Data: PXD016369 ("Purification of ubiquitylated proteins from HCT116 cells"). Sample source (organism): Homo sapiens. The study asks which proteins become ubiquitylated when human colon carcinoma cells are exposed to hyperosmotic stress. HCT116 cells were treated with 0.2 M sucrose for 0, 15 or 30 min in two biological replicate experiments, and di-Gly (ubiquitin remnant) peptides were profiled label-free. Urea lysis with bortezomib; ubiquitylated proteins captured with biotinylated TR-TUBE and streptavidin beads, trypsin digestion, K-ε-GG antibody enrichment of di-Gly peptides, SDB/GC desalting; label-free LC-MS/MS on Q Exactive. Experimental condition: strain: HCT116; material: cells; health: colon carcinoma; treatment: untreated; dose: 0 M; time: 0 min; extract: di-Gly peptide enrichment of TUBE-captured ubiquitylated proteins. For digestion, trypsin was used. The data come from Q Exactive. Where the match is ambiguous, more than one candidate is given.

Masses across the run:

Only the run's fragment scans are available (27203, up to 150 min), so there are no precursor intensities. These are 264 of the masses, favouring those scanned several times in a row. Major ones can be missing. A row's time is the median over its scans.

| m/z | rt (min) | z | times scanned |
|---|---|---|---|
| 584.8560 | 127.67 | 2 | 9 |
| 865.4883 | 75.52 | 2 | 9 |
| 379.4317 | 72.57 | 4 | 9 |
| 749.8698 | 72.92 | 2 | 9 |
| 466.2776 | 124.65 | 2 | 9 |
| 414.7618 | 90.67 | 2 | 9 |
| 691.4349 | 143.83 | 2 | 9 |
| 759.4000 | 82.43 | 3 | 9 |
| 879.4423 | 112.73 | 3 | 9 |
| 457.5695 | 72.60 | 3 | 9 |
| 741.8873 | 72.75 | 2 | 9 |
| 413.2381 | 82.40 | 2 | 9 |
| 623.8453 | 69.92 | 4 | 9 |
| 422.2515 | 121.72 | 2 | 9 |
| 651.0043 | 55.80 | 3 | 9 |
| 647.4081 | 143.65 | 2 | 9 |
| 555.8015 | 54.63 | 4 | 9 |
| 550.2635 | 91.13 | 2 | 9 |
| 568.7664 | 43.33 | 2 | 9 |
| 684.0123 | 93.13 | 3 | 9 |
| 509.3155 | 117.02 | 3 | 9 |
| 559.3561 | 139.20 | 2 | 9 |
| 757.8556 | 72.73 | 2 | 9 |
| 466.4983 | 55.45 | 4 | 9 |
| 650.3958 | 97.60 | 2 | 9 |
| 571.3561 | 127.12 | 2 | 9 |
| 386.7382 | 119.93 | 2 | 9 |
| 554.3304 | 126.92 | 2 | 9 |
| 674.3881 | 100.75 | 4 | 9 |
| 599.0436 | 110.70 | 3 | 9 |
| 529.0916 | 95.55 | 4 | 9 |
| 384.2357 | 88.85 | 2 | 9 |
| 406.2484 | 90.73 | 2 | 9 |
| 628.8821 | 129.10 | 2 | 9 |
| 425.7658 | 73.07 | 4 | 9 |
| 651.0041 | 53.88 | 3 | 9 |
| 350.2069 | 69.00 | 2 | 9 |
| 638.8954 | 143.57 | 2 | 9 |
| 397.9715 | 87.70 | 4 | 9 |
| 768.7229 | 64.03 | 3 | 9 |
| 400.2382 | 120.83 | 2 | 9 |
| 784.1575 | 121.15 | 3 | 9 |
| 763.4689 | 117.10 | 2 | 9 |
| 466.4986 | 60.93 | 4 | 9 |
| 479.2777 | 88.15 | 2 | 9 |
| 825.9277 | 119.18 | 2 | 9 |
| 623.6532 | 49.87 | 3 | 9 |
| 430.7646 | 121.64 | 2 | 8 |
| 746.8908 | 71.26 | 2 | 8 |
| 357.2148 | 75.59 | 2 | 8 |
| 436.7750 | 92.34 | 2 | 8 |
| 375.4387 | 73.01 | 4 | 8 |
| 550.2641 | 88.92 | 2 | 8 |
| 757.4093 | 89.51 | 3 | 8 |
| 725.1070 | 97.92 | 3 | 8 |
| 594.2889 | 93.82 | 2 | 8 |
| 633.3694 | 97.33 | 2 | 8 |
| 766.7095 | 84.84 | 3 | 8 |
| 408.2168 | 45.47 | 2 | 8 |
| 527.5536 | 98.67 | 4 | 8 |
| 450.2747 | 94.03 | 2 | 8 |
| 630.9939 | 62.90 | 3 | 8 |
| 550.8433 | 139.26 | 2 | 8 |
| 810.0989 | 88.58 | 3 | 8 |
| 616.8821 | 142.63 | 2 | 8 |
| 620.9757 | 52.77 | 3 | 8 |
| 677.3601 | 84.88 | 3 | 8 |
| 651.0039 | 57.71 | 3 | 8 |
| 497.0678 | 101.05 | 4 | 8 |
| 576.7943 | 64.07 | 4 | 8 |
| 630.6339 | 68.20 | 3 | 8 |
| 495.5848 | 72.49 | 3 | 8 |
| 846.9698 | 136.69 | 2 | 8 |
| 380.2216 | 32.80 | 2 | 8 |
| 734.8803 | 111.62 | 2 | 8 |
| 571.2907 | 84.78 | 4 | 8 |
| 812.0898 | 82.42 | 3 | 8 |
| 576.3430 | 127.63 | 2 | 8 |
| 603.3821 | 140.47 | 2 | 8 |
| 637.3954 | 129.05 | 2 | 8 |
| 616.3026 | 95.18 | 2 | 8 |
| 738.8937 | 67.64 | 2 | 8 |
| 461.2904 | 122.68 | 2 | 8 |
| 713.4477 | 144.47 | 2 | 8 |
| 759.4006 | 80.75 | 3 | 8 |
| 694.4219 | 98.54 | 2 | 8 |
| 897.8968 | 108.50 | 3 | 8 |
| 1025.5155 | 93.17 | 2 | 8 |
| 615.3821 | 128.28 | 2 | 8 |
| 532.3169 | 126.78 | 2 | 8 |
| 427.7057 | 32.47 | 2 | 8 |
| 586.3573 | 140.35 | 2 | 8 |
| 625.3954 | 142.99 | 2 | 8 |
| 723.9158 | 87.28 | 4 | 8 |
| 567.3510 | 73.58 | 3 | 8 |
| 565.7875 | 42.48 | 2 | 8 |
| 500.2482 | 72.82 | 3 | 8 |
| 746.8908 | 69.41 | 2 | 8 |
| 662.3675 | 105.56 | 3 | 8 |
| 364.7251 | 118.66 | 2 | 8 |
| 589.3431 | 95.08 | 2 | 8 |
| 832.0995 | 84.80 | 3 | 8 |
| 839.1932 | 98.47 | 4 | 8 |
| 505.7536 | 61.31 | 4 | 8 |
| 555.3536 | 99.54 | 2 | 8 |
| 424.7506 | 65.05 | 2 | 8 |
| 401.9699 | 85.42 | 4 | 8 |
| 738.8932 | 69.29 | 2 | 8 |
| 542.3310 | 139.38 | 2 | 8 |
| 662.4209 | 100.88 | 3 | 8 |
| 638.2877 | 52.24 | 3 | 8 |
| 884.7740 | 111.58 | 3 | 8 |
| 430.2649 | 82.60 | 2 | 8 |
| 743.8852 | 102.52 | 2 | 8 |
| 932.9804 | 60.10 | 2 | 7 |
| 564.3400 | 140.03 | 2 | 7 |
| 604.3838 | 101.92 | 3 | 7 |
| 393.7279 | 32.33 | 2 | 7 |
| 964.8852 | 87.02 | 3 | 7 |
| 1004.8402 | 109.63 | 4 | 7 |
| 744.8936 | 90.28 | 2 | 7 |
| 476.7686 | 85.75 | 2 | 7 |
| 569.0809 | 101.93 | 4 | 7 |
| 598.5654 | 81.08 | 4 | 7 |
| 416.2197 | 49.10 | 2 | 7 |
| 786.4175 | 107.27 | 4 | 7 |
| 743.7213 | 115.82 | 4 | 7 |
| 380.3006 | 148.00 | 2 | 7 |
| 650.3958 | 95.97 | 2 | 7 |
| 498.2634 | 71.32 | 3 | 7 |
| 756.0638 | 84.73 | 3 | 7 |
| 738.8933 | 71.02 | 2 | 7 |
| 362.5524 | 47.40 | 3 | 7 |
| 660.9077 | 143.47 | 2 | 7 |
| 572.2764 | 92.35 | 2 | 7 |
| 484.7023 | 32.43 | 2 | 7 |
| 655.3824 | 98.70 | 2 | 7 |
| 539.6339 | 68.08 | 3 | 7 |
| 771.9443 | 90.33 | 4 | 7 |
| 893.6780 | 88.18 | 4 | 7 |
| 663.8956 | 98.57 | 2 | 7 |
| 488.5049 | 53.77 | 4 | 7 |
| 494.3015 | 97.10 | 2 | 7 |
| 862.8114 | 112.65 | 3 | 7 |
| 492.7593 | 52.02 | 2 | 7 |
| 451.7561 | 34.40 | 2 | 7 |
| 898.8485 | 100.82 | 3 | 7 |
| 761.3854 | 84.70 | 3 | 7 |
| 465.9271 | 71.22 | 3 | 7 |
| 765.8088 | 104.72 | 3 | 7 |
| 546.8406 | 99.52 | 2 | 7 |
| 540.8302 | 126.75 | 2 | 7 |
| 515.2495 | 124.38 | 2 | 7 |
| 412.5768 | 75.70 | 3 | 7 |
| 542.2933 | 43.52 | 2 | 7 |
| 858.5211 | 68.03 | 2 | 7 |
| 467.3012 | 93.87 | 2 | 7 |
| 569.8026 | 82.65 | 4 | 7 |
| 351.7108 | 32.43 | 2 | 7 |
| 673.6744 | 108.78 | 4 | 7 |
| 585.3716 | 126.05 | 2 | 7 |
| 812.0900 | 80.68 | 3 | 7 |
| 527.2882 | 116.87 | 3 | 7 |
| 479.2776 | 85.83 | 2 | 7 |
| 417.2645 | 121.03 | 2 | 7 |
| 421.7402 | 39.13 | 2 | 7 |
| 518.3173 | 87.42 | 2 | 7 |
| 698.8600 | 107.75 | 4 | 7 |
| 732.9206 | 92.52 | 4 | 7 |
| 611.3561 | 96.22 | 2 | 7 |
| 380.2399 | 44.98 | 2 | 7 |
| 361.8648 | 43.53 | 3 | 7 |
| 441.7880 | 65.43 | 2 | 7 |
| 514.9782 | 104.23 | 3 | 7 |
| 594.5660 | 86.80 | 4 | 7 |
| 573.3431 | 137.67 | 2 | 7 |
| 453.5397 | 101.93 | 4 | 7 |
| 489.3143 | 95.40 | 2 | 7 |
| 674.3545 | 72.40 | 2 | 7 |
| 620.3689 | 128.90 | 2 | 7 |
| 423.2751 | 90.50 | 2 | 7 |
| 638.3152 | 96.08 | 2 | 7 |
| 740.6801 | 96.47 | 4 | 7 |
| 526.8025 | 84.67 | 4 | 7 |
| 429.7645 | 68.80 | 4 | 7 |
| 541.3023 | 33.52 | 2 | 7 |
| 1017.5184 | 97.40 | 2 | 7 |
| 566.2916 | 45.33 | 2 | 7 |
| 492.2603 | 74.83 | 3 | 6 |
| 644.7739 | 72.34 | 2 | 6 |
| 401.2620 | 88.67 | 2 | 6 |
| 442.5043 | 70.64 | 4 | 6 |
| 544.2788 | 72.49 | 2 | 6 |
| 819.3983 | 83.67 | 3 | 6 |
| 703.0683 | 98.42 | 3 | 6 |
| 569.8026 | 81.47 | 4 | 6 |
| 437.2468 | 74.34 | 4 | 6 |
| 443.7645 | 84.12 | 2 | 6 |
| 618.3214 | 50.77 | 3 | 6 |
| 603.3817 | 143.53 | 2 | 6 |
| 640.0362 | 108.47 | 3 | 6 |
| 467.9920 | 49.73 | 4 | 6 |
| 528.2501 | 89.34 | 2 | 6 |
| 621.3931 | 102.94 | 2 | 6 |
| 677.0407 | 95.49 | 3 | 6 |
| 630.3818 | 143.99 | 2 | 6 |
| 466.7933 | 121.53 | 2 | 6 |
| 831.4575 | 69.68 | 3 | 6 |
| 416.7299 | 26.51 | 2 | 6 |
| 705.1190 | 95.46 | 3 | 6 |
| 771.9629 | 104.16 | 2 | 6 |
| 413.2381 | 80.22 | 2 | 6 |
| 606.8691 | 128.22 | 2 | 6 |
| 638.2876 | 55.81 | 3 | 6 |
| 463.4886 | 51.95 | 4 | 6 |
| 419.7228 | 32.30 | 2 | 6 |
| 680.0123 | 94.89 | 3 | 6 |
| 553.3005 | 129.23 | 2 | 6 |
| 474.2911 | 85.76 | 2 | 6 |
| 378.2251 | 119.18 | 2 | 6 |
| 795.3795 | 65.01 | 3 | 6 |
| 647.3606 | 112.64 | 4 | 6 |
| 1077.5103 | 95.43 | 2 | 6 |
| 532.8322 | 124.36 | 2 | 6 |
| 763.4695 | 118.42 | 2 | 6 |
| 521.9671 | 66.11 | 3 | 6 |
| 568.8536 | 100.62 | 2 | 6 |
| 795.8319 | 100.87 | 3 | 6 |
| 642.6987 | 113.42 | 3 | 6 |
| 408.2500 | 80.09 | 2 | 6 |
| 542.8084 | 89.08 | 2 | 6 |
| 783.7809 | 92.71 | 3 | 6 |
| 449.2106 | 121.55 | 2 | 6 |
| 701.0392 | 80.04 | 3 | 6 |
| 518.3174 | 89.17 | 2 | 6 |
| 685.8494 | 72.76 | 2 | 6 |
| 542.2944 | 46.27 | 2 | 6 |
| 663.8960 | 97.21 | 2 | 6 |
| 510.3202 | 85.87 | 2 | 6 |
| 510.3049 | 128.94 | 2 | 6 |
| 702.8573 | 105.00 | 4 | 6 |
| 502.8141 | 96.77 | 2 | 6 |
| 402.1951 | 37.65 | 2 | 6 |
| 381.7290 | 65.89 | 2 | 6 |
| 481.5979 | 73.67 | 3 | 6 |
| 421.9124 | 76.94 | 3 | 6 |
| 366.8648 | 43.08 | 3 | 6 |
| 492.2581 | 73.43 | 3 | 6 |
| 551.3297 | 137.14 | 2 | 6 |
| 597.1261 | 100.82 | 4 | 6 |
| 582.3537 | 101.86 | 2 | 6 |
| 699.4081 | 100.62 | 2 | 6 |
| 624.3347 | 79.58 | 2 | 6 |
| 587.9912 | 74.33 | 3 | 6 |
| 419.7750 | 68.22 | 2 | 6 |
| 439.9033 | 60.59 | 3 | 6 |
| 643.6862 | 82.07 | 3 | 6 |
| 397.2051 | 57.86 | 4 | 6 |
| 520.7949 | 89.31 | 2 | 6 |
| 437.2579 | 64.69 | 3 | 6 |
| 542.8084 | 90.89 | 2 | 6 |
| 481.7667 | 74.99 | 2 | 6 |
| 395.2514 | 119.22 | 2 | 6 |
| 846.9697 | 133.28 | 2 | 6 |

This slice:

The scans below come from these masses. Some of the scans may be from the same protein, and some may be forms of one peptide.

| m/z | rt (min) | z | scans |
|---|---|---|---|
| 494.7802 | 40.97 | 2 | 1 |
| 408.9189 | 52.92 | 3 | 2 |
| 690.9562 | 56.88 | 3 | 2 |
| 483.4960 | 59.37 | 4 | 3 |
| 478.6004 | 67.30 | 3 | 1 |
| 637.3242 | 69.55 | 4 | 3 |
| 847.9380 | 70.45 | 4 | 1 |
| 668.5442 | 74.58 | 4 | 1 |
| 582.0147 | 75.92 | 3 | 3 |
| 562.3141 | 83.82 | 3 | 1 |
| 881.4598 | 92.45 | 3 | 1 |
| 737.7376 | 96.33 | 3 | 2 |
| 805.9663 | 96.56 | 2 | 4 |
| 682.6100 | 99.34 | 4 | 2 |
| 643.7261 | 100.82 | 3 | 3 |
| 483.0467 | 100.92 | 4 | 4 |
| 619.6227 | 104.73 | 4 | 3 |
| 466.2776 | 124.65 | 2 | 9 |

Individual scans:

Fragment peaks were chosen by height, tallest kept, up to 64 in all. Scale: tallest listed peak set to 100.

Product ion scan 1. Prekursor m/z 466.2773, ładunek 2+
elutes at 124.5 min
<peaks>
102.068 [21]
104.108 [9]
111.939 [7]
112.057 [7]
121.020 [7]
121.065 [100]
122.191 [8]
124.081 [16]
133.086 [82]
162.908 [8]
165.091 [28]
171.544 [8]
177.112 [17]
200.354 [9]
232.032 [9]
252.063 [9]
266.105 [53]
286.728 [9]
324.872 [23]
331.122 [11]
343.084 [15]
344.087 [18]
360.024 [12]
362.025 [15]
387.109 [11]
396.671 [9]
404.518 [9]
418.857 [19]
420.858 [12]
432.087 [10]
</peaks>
Peak annotations: nothing assigned
Assignment: no peptide assigned

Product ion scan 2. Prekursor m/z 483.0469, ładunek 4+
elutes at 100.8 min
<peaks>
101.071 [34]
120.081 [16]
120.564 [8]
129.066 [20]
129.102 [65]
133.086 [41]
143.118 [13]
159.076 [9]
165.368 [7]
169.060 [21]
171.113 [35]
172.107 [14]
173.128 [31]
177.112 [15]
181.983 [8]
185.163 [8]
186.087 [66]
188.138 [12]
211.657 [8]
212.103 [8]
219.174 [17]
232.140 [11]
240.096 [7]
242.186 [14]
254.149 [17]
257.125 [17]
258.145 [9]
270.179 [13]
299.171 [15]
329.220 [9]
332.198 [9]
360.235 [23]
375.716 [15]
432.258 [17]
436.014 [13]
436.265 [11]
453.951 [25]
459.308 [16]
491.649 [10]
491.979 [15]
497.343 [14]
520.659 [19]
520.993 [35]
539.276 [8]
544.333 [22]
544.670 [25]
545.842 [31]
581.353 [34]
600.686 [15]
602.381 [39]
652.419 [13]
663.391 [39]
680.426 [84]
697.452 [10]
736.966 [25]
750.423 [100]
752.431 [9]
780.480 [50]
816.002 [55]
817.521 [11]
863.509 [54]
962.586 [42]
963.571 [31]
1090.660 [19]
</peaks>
Peak annotations:
232.140	y2 +GR
360.235	y3 +K
459.308	y4 +V
663.391	y6 +GF
332.198	y6++
750.423	y7 +S
375.716	y7++
863.509	y8 +I
432.258	y8++
962.586	y9 +V
1090.660	y10 +K
545.842	y10++
602.381	y11++ +I
680.426	y13++ +GV
453.951	y13+++
736.966	y14++ +L
491.649	y14+++
780.480	y15++ +S
520.659	y15+++
816.002	y16++ +A
544.333	y16+++
171.113	b2 +LG
299.171	b3 +Q
172.107	y3-NH3++
143.118	a2
159.076	internal AS
186.087	internal GQ
242.186	internal IK
257.125	internal GQA
258.145	internal SLG
270.179	internal LGV
101.071	immonium Q
120.081	immonium F
491.979	y14+++ 13C
520.993	y15+++ 13C
544.670	y16+++ 13C
Assignment: LGQASLGVIKVISGFVKGR
Assignment confidence: 99%
Lower-ranked matches: none close

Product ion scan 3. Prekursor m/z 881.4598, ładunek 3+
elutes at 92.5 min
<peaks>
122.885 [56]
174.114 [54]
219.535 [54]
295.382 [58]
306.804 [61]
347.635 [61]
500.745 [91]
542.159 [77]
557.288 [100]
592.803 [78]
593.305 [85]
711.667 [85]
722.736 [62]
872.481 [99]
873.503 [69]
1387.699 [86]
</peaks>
Peak annotations:
872.481	y7
1387.699	y13
500.745	b8++
557.288	b9++ +L
592.803	b10++ +A
593.305	b10++ 13C
Assignment: M[Oxidation]RYVASYLLAALGGNSSPSAKDIK[GG]
Assignment confidence: 40%
Lower-ranked matches: M[Oxidation]RYVASYLLAALGGNSSPSAK[GG]DIK (20%)
Too few site-determining ions to place the modification firmly.

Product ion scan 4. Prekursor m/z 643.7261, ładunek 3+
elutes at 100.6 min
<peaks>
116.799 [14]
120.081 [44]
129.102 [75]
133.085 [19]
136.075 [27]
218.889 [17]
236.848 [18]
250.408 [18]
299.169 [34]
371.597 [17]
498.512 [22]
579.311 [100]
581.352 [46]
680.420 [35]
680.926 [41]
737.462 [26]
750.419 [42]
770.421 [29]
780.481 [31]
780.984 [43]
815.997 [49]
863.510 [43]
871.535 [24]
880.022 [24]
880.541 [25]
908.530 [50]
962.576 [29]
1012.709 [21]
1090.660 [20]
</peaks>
The same neutral mass as scan 2, in a different charge state and at about the same time. Shared peaks include that scan's b3, y7, y8, y9, y10, y13++, y15++ and y16++.
Peak annotations:
750.419	y7
863.510	y8 +I
962.576	y9 +V
1090.660	y10 +K
680.420	y13++ +GVI
780.481	y15++ +SL
815.997	y16++ +A
880.022	y17++ +Q
908.530	y18++ +G
299.169	b3 +LGQ
120.081	immonium F
680.926	y13++ 13C
780.984	y15++ 13C
Assignment: LGQASLGVIKVISGFVKGR
Assignment confidence: 99%
Lower-ranked matches: none close

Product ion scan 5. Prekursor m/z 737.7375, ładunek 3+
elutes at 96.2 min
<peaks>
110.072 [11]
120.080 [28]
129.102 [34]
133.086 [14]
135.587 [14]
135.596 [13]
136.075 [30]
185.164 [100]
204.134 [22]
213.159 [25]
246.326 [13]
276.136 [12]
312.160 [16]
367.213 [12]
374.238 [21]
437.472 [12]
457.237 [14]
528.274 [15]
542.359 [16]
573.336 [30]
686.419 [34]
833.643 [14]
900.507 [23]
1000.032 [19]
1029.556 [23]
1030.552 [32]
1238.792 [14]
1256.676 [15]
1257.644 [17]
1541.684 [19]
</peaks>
Peak annotations:
204.134	y2 +GK
374.238	y4 +GI
573.336	y6 +AQ
686.419	y7 +I
900.507	y9 +DV
1029.556	y10 +E
1256.676	y12 +NI
1000.032	y18++
213.159	b2 +VI
129.102	y1-H2O
185.164	a2
Assignment: VISELNGK[GG]NIEDVIAQGIGK
Assignment confidence: 90%
Lower-ranked matches: none close

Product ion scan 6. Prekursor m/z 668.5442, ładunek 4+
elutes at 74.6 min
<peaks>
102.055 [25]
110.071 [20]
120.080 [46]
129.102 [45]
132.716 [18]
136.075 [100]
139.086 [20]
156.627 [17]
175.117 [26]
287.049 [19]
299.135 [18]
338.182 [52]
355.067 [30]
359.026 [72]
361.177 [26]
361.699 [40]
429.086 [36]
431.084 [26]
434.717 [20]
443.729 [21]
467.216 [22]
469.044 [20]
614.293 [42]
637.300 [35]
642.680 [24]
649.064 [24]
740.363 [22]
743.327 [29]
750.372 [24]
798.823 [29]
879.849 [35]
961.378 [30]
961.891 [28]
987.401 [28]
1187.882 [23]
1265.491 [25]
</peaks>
Peak annotations:
175.117	y1 +R
338.182	y2 +Y
467.216	y3 +E
614.293	y4 +F
743.327	y5 +E
987.401	y7 +DE
1265.491	y9 +YD
879.849	y13++
961.378	y14++ +Y
637.300	b4
750.372	b5 +I
299.135	y4-NH3++
102.055	a1
110.071	immonium H
120.080	immonium F
136.075	immonium Y
Assignment: [Acetyl]-SHK[GG]QIYYSDKYDDEEFEYR
Assignment confidence: 99%
Lower-ranked matches: none close

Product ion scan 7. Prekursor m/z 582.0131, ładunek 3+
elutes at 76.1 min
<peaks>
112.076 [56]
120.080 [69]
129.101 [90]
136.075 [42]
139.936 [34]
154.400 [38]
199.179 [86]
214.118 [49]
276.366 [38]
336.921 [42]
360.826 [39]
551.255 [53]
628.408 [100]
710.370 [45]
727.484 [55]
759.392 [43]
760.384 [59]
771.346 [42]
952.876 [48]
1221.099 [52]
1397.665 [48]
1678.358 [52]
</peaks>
Peak annotations: nothing assigned
Assignment: none found

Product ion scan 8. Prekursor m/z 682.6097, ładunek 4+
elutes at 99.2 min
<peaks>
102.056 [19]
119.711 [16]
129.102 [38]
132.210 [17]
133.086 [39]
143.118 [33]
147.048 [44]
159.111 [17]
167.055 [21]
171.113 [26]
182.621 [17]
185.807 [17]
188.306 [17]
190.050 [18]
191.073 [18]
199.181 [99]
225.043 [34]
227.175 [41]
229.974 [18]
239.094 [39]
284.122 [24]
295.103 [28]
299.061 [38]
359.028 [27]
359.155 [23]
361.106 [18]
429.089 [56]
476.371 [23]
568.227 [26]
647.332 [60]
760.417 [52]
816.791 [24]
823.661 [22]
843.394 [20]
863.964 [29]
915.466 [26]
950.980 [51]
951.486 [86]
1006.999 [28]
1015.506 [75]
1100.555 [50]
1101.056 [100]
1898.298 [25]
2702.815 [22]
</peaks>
Peak annotations:
647.332	y6
760.417	y7 +I
915.466	y15++
950.980	y16++ +A
1015.506	y17++ +E
1100.555	y19++ +GI
227.175	b2 +IL
129.102	y1-H2O
1006.999	y17-NH3++
199.181	a2
359.155	internal DSVG
102.056	immonium E
951.486	y16++ 13C
1101.056	y19++ 13C
Assignment: ILDSVGIEADDDRLNK[GG]VISELNGK
Assignment confidence: 90%
Lower-ranked matches: none close

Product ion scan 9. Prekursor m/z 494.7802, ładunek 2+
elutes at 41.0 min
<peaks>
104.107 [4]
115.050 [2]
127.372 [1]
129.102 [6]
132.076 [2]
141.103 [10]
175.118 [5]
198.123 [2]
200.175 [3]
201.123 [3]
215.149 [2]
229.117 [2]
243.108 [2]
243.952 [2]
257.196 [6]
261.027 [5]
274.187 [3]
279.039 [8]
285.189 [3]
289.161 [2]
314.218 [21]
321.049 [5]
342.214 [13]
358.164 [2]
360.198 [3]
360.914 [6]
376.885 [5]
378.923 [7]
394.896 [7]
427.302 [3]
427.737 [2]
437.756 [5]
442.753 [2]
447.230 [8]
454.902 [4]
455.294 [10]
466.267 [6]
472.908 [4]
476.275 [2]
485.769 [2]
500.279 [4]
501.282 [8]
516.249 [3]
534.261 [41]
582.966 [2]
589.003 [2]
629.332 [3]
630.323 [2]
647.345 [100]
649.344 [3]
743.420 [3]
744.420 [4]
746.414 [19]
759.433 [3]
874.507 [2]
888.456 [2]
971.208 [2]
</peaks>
Peak annotations:
175.118	y1 +R
289.161	y2 +N
360.198	y3 +A
447.230	y4 +S
534.261	y5 +S
647.345	y6 +I
746.414	y7 +V
342.214	b2 +K[GG]V
455.294	b3 +I
516.249	y5-H2O
629.332	y6-H2O
630.323	y6-NH3
215.149	a1
314.218	a2
427.302	a3
485.769	precursor-H2O++
201.123	internal IS
Assignment: K[GG]VISSANR
Assignment confidence: 99%
Lower-ranked matches: none close

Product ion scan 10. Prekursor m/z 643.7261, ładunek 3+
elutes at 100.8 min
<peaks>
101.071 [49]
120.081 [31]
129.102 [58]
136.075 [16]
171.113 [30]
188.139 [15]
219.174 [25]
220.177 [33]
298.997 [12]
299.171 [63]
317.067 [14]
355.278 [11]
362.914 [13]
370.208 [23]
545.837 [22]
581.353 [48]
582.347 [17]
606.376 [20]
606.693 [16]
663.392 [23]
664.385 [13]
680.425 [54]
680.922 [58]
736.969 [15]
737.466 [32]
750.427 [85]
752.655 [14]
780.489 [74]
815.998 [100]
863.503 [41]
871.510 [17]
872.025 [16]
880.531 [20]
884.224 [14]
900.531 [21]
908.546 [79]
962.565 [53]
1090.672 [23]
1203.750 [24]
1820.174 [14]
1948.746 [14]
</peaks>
The same precursor as scan 4 and at about the same time. Shared peaks include that scan's y7, y8, y9, y10, y13++, y15++, y16++ and y18++.
Peak annotations:
606.376	y5
663.392	y6 +G
750.427	y7 +S
863.503	y8 +I
962.565	y9 +V
1090.672	y10 +K
545.837	y10++
1203.750	y11 +I
680.425	y13++ +GV
736.969	y14++ +L
780.489	y15++ +S
815.998	y16++ +A
908.546	y18++ +GQ
171.113	b2 +LG
299.171	b3 +Q
370.208	b4 +A
871.510	y17-NH3++
101.071	immonium Q
120.081	immonium F
680.922	y13++ 13C
Assignment: LGQASLGVIKVISGFVKGR
Assignment confidence: 99%
Lower-ranked matches: none close

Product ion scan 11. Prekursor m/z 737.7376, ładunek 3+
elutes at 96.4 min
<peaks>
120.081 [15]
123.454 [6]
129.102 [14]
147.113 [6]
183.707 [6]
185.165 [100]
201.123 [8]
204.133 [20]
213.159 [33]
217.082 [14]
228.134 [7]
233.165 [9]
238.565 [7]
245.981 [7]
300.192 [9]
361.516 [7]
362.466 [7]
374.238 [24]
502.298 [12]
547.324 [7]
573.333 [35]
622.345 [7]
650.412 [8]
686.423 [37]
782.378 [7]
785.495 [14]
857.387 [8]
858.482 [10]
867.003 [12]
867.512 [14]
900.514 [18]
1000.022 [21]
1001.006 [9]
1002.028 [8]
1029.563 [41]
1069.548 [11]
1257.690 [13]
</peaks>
Same precursor as scan 5 and at about the same time. Recurring here: that scan's b2, y2, y4, y6, y7, y9, y10 and y18++.
Peak annotations:
147.113	y1 +K
204.133	y2 +G
374.238	y4 +GI
502.298	y5 +Q
573.333	y6 +A
686.423	y7 +I
785.495	y8 +V
900.514	y9 +D
1029.563	y10 +E
1000.022	y18++
213.159	b2 +VI
300.192	b3 +S
1069.548	b9
129.102	y1-H2O
185.165	a2
201.123	internal IS
217.082	internal SE
228.134	internal LN
Assignment: VISELNGK[GG]NIEDVIAQGIGK
Assignment confidence: 99%
Lower-ranked matches: none close

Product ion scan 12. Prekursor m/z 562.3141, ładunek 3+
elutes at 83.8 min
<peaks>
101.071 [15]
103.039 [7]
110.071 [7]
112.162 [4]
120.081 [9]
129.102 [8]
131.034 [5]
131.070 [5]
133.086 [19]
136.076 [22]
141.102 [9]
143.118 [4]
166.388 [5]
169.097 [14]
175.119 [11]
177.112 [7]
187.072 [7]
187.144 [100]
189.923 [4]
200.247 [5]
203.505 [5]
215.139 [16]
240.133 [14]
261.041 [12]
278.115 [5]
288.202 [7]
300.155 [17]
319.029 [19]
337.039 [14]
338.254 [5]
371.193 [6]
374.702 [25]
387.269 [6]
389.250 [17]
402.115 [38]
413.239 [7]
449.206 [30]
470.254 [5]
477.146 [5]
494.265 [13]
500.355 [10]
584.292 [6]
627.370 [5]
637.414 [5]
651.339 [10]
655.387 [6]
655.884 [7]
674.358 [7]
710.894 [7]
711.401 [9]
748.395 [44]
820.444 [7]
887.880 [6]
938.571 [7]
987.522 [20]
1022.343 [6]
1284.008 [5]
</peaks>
Peak annotations:
389.250	y2 +K[GG]K
651.339	y4 +FD
748.395	y5 +P
374.702	y5++
987.522	y8 +PAA
494.265	y8++
215.139	b2 +TI
627.370	b6
129.102	y1-H2O
187.144	a2
240.133	internal APA
300.155	internal IGE
413.239	internal IGEL
120.081	immonium F
Assignment: TIGELLAPAAPFDK[GG]K
Assignment confidence: 70%
Lower-ranked matches: TIGELLAPAAPFDKK[GG] (20%)
Too few site-determining ions to place the modification firmly.

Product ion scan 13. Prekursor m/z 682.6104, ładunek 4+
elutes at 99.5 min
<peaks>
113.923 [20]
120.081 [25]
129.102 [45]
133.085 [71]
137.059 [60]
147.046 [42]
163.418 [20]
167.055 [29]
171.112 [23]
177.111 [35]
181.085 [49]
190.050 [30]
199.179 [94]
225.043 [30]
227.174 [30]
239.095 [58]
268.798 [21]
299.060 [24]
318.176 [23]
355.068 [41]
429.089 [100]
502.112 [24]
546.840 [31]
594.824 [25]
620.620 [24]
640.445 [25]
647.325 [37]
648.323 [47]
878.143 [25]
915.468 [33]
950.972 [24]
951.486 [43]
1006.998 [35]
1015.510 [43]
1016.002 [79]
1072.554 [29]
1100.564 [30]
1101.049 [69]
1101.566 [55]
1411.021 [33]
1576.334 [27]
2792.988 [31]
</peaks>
The same precursor as scan 8 and at about the same time. The peaks in common include scan 8's b2, y6, y15++, y16++, y17++ and y19++.
Peak annotations:
318.176	y3 +NGK
647.325	y6 +SEL
915.468	y15++
950.972	y16++ +A
1015.510	y17++ +E
1100.564	y19++ +GI
227.174	b2 +IL
129.102	y1-H2O
1006.998	y17-NH3++
199.179	a2
Assignment: ILDSVGIEADDDRLNK[GG]VISELNGK
Assignment confidence: 90%
Lower-ranked matches: none close

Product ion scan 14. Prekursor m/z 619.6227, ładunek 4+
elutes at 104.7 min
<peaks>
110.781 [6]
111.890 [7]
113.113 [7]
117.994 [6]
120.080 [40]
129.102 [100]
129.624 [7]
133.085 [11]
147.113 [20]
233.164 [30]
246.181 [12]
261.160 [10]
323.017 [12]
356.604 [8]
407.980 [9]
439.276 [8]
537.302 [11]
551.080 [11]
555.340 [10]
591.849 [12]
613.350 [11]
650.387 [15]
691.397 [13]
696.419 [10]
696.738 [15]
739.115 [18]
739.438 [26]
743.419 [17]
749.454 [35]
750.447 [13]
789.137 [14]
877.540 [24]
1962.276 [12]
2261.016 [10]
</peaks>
Peak annotations:
147.113	y1 +K
246.181	y2 +V
537.302	y5 +SGF
650.387	y6 +I
749.454	y7 +V
877.540	y8 +K
439.276	y8++
696.419	y20+++
739.115	y21+++ +K
261.160	b2 +LF
743.419	b14++
129.102	y1-H2O
233.164	a2
120.080	immonium F
Assignment: LFKQDKLGQASLGVIKVISGFVK
Assignment confidence: 90%
Lower-ranked matches: none close

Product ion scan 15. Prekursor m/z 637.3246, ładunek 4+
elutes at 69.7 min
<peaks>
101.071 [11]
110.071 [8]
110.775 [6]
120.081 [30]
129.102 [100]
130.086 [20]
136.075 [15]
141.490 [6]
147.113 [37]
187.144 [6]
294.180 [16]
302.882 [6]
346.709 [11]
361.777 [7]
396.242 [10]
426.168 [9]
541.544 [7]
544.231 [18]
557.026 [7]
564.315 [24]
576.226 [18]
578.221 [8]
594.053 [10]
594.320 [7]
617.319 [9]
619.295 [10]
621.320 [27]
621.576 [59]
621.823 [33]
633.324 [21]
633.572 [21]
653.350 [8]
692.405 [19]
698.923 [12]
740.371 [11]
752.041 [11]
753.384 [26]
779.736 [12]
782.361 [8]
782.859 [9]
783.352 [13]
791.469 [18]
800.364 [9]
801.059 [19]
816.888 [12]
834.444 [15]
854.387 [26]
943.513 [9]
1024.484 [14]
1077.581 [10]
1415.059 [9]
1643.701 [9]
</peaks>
Peak annotations: nothing assigned
Assignment: unknown

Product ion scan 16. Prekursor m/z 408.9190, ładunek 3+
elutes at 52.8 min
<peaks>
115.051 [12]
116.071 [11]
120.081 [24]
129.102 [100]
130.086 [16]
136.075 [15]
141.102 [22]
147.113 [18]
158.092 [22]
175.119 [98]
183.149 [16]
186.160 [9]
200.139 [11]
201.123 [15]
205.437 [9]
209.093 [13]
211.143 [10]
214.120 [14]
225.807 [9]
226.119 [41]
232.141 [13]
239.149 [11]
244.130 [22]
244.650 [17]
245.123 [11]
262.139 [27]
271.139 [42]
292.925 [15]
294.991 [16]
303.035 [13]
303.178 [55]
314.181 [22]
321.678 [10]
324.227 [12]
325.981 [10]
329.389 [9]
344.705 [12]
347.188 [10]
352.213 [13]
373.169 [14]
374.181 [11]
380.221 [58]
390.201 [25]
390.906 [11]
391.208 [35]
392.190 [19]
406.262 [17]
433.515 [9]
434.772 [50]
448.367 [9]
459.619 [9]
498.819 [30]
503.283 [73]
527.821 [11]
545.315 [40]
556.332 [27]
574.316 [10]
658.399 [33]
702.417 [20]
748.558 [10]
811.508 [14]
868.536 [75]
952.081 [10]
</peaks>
Peak annotations:
175.119	y1 +R
232.141	y2 +G
303.178	y3 +A
545.315	y4 +K[GG]
658.399	y5 +L
868.536	y7 +PI
434.772	y7++
498.819	y8++ +K
556.332	y9++ +D
158.092	y1-NH3
201.123	a2
324.227	internal PIL
Assignment: IDKPILK[GG]AGR
Assignment confidence: 99%
Lower-ranked matches: none close

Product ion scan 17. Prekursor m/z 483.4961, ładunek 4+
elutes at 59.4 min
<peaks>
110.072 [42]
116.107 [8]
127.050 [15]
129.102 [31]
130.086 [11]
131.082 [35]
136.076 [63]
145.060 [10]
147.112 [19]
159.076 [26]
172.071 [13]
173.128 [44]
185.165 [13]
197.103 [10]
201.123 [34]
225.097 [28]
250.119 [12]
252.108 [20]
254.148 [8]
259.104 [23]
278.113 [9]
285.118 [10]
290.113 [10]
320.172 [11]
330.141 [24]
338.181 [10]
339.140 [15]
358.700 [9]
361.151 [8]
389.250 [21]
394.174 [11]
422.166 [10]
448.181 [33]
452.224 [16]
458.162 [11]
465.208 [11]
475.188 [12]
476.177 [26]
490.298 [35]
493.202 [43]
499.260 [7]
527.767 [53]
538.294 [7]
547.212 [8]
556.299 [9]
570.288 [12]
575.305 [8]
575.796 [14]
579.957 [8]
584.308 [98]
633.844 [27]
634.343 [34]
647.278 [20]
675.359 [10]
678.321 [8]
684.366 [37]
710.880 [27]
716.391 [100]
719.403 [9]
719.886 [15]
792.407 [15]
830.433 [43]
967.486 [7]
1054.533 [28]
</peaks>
Peak annotations:
147.112	y1 +K
389.250	y2 +K[GG]
490.298	y3 +T
716.391	y5 +PE
358.700	y5++
830.433	y6 +N
967.486	y7 +H
1054.533	y8 +S
527.767	y8++
584.308	y9++ +I
633.844	y10++ +V
684.366	y11++ +T
719.886	y12++ +A
159.076	b2 +AS
330.141	b4 +GN
493.202	b5 +Y
129.102	y1-H2O
130.086	y1-NH3
575.305	y9-H2O++
575.796	y9-NH3++
675.359	y11-H2O++
710.880	y12-H2O++
792.407	y13-H2O++
475.188	b5-H2O
476.177	b5-NH3
547.212	b6-NH3
647.278	b7-H2O
131.082	a2
465.208	a5
127.050	internal SG-H2O
145.060	internal SG
172.071	internal GN
173.128	internal TV-CO
197.103	internal SH-CO
201.123	internal TV
225.097	internal SH
250.119	internal NY-CO
252.108	internal HN
259.104	internal SGN
278.113	internal NY
320.172	internal ISH-H2O
338.181	internal ISH
339.140	internal SHN
422.166	internal SGNY
452.224	internal ISHN
570.288	internal PETK[GG]
110.072	immonium H
136.076	immonium Y
634.343	y10++ 13C
Assignment: ASGNYATVISHNPETK[GG]K
Assignment confidence: 99%
Lower-ranked matches: none close

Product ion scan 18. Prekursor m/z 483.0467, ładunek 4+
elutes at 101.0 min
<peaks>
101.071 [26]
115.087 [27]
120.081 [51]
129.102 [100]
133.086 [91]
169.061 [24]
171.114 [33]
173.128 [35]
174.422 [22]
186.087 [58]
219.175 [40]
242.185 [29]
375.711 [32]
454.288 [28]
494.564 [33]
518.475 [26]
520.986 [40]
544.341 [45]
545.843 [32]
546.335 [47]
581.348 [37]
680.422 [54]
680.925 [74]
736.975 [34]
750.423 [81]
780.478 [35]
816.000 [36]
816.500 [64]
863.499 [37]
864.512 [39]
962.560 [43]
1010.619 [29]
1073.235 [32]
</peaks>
The same precursor as scan 2 and at about the same time. Recurring here: scan 2's y7++, y8, y10++, y13++, y14++, y15++, y16++ and y16+++.
Peak annotations:
750.423	y7
375.711	y7++
863.499	y8 +I
962.560	y9 +V
545.843	y10++ +K
680.422	y13++ +GVI
736.975	y14++ +L
780.478	y15++ +S
816.000	y16++ +A
544.341	y16+++
171.114	b2 +LG
101.071	immonium Q
120.081	immonium F
680.925	y13++ 13C
816.500	y16++ 13C
Assignment: LGQASLGVIKVISGFVKGR
Assignment confidence: 99%
Lower-ranked matches: none close

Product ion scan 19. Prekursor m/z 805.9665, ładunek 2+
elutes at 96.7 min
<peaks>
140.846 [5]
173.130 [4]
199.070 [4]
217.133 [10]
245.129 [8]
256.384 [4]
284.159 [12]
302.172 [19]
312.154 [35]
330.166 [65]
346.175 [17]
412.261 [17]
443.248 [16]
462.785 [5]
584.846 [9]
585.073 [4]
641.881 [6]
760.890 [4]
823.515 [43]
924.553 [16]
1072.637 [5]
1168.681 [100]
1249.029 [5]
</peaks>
Peak annotations:
823.515	y6
412.261	y6++
924.553	y7 +T
462.785	y7++
1168.681	y9 +PF
584.846	y9++
330.166	b3 +[Acetyl]-SSI
443.248	b4 +L
199.070	b2-H2O
312.154	b3-H2O
302.172	a3
217.133	internal PF-CO
245.129	internal PF
346.175	internal PFT
Assignment: [Acetyl]-SSILPFTPPIVK[GG]R
Assignment confidence: 90%
Lower-ranked matches: none close

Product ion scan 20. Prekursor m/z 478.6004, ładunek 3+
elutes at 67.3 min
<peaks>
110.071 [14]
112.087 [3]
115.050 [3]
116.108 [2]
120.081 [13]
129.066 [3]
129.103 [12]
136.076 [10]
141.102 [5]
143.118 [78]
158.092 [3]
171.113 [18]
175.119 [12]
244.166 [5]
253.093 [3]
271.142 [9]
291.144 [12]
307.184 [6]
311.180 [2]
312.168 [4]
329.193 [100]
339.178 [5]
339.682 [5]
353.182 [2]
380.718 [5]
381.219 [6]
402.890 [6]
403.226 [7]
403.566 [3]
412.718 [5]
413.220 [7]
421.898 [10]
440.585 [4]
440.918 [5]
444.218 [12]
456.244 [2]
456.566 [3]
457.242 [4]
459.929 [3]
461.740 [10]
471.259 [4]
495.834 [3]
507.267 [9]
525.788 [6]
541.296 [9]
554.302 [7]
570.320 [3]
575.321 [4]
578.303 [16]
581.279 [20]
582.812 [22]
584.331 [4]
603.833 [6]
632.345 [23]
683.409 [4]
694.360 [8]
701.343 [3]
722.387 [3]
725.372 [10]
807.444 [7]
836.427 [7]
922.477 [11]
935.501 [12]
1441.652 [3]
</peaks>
Peak annotations:
175.119	y1 +R
329.193	y3 +PG
444.218	y4 +D
581.279	y5 +H
291.144	y5++
694.360	y6 +I
807.444	y7 +I
922.477	y8 +D
461.740	y8++
582.812	y9++ +K[GG]
632.345	y10++ +V
421.898	y10+++
171.113	b2 +GI
158.092	y1-NH3
311.180	y3-H2O
312.168	y3-NH3
143.118	a2
253.093	internal HD
457.242	internal VK[GG]D
471.259	internal K[GG]DI
570.320	internal IVK[GG]D
110.071	immonium H
112.087	immonium R-NH3
Assignment: GIVK[GG]DIIHDPGR
Assignment confidence: 99%
Lower-ranked matches: none close

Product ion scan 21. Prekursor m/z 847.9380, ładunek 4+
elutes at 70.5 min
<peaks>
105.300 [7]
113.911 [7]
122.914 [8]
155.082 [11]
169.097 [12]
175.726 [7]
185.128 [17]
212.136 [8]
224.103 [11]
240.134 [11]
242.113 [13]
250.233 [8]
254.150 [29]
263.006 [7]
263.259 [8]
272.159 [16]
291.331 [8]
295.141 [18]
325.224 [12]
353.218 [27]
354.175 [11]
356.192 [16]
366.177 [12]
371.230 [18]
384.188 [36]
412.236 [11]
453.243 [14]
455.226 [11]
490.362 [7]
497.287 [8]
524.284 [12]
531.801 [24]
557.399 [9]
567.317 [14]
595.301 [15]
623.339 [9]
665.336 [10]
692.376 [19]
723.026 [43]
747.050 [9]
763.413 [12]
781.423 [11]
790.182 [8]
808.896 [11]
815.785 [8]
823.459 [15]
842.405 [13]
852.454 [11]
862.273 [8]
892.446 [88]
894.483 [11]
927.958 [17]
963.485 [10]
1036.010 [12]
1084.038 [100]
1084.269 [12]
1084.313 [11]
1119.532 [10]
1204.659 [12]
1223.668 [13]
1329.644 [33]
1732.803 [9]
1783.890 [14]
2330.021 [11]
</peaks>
Peak annotations:
1329.644	y11
665.336	y11++
1783.890	y17
892.446	y17++
595.301	y17+++
927.958	y18++ +A
963.485	y19++ +A
1084.038	y22++ +PGS
723.026	y22+++
1119.532	y23++ +A
185.128	b2 +LA
272.159	b3 +S
371.230	b4 +V
823.459	b10
254.150	b3-H2O
353.218	b4-H2O
1204.659	b15-H2O
155.082	internal PG
169.097	internal PA
224.103	internal PGS-H2O
240.134	internal AAP
242.113	internal PGS
354.175	internal PAGGA
384.188	internal PGSAA
453.243	internal PAGGAV
455.226	internal PAAGSA
Assignment: LASVPAGGAVAVSAAPGSAAPAAGSAPAAAEEKKDEK[GG]
Assignment confidence: 40%
Lower-ranked matches: LASVPAGGAVAVSAAPGSAAPAAGSAPAAAEEK[GG]KDEK (25%); LASVPAGGAVAVSAAPGSAAPAAGSAPAAAEEKK[GG]DEK (25%)
Too few site-determining ions to place the modification firmly.

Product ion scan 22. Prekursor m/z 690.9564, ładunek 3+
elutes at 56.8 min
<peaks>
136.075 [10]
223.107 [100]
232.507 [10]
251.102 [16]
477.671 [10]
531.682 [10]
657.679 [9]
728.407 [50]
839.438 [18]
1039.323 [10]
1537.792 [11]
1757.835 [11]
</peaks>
Peak annotations:
728.407	y5
251.102	b2 +SY
839.438	y6-NH3
223.107	a2
136.075	immonium Y
Assignment: SYEDDDDM[Oxidation]DLQPNK[GG]QK
Assignment confidence: 55%
Lower-ranked matches: none close

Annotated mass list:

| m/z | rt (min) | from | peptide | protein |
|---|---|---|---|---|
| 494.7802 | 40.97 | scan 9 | K[GG]VISSANR | RPL8 |
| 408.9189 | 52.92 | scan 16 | IDKPILK[GG]AGR | RPL8 |
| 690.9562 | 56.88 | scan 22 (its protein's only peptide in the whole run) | SYEDDDDM[Oxidation]DLQPNK[GG]QK (uncertain) | MCMBP, if the peptide is right (rests on one peptide) |
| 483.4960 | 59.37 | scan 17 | ASGNYATVISHNPETK[GG]K | RPL8 |
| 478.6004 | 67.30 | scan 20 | GIVK[GG]DIIHDPGR | RPL8 |
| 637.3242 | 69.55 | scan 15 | unknown | - |
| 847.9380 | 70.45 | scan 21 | LASVPAGGAVAVSAAPGSAAPAAGSAPAAAEEKKDEK[GG] (site uncertain) | RPLP2 |
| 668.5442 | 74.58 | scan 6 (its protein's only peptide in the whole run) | [Acetyl]-SHK[GG]QIYYSDKYDDEEFEYR | CKS1B (rests on one peptide) |
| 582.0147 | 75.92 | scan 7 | unknown | - |
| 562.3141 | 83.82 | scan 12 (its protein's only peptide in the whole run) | TIGELLAPAAPFDK[GG]K (site uncertain) | WSB1 (rests on one peptide) |
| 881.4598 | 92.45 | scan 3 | M[Oxidation]RYVASYLLAALGGNSSPSAKDIK[GG] (only a guess) | RPLP2, if the peptide is right |
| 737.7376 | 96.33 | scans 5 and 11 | VISELNGK[GG]NIEDVIAQGIGK | RPLP2 |
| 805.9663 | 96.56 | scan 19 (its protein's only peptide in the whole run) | [Acetyl]-SSILPFTPPIVK[GG]R | SMAD3 (rests on one peptide) |
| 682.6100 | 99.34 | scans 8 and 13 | ILDSVGIEADDDRLNK[GG]VISELNGK | RPLP2 |
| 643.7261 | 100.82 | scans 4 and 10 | LGQASLGVIKVISGFVKGR | NOC3L |
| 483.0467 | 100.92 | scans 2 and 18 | LGQASLGVIKVISGFVKGR | NOC3L |
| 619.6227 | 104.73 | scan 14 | LFKQDKLGQASLGVIKVISGFVK | NOC3L |
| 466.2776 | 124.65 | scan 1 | likely a PEG-type polymer or detergent, in a series with steps of C2H4O | - |

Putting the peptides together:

- Scans 2, 4, 10, 14 and 18: 2 peptides of Nucleolar complex protein 3 homolog (NOC3L, Q8WTT2). These scans cover residues 388-412 of its 800 residues.
- Scans 5, 8, 11, 13 and 21: 3 peptides of Large ribosomal subunit protein P2 (RPLP2, P05387). These scans cover residues 26-98 of its 115 residues. Scan 3 may belong here too.
- Scans 9, 16, 17 and 20: 4 peptides of Large ribosomal subunit protein uL2 (RPL8, P62917). These scans cover residues 43-54, 129-145, 156-163 and 175-184 of its 257 residues.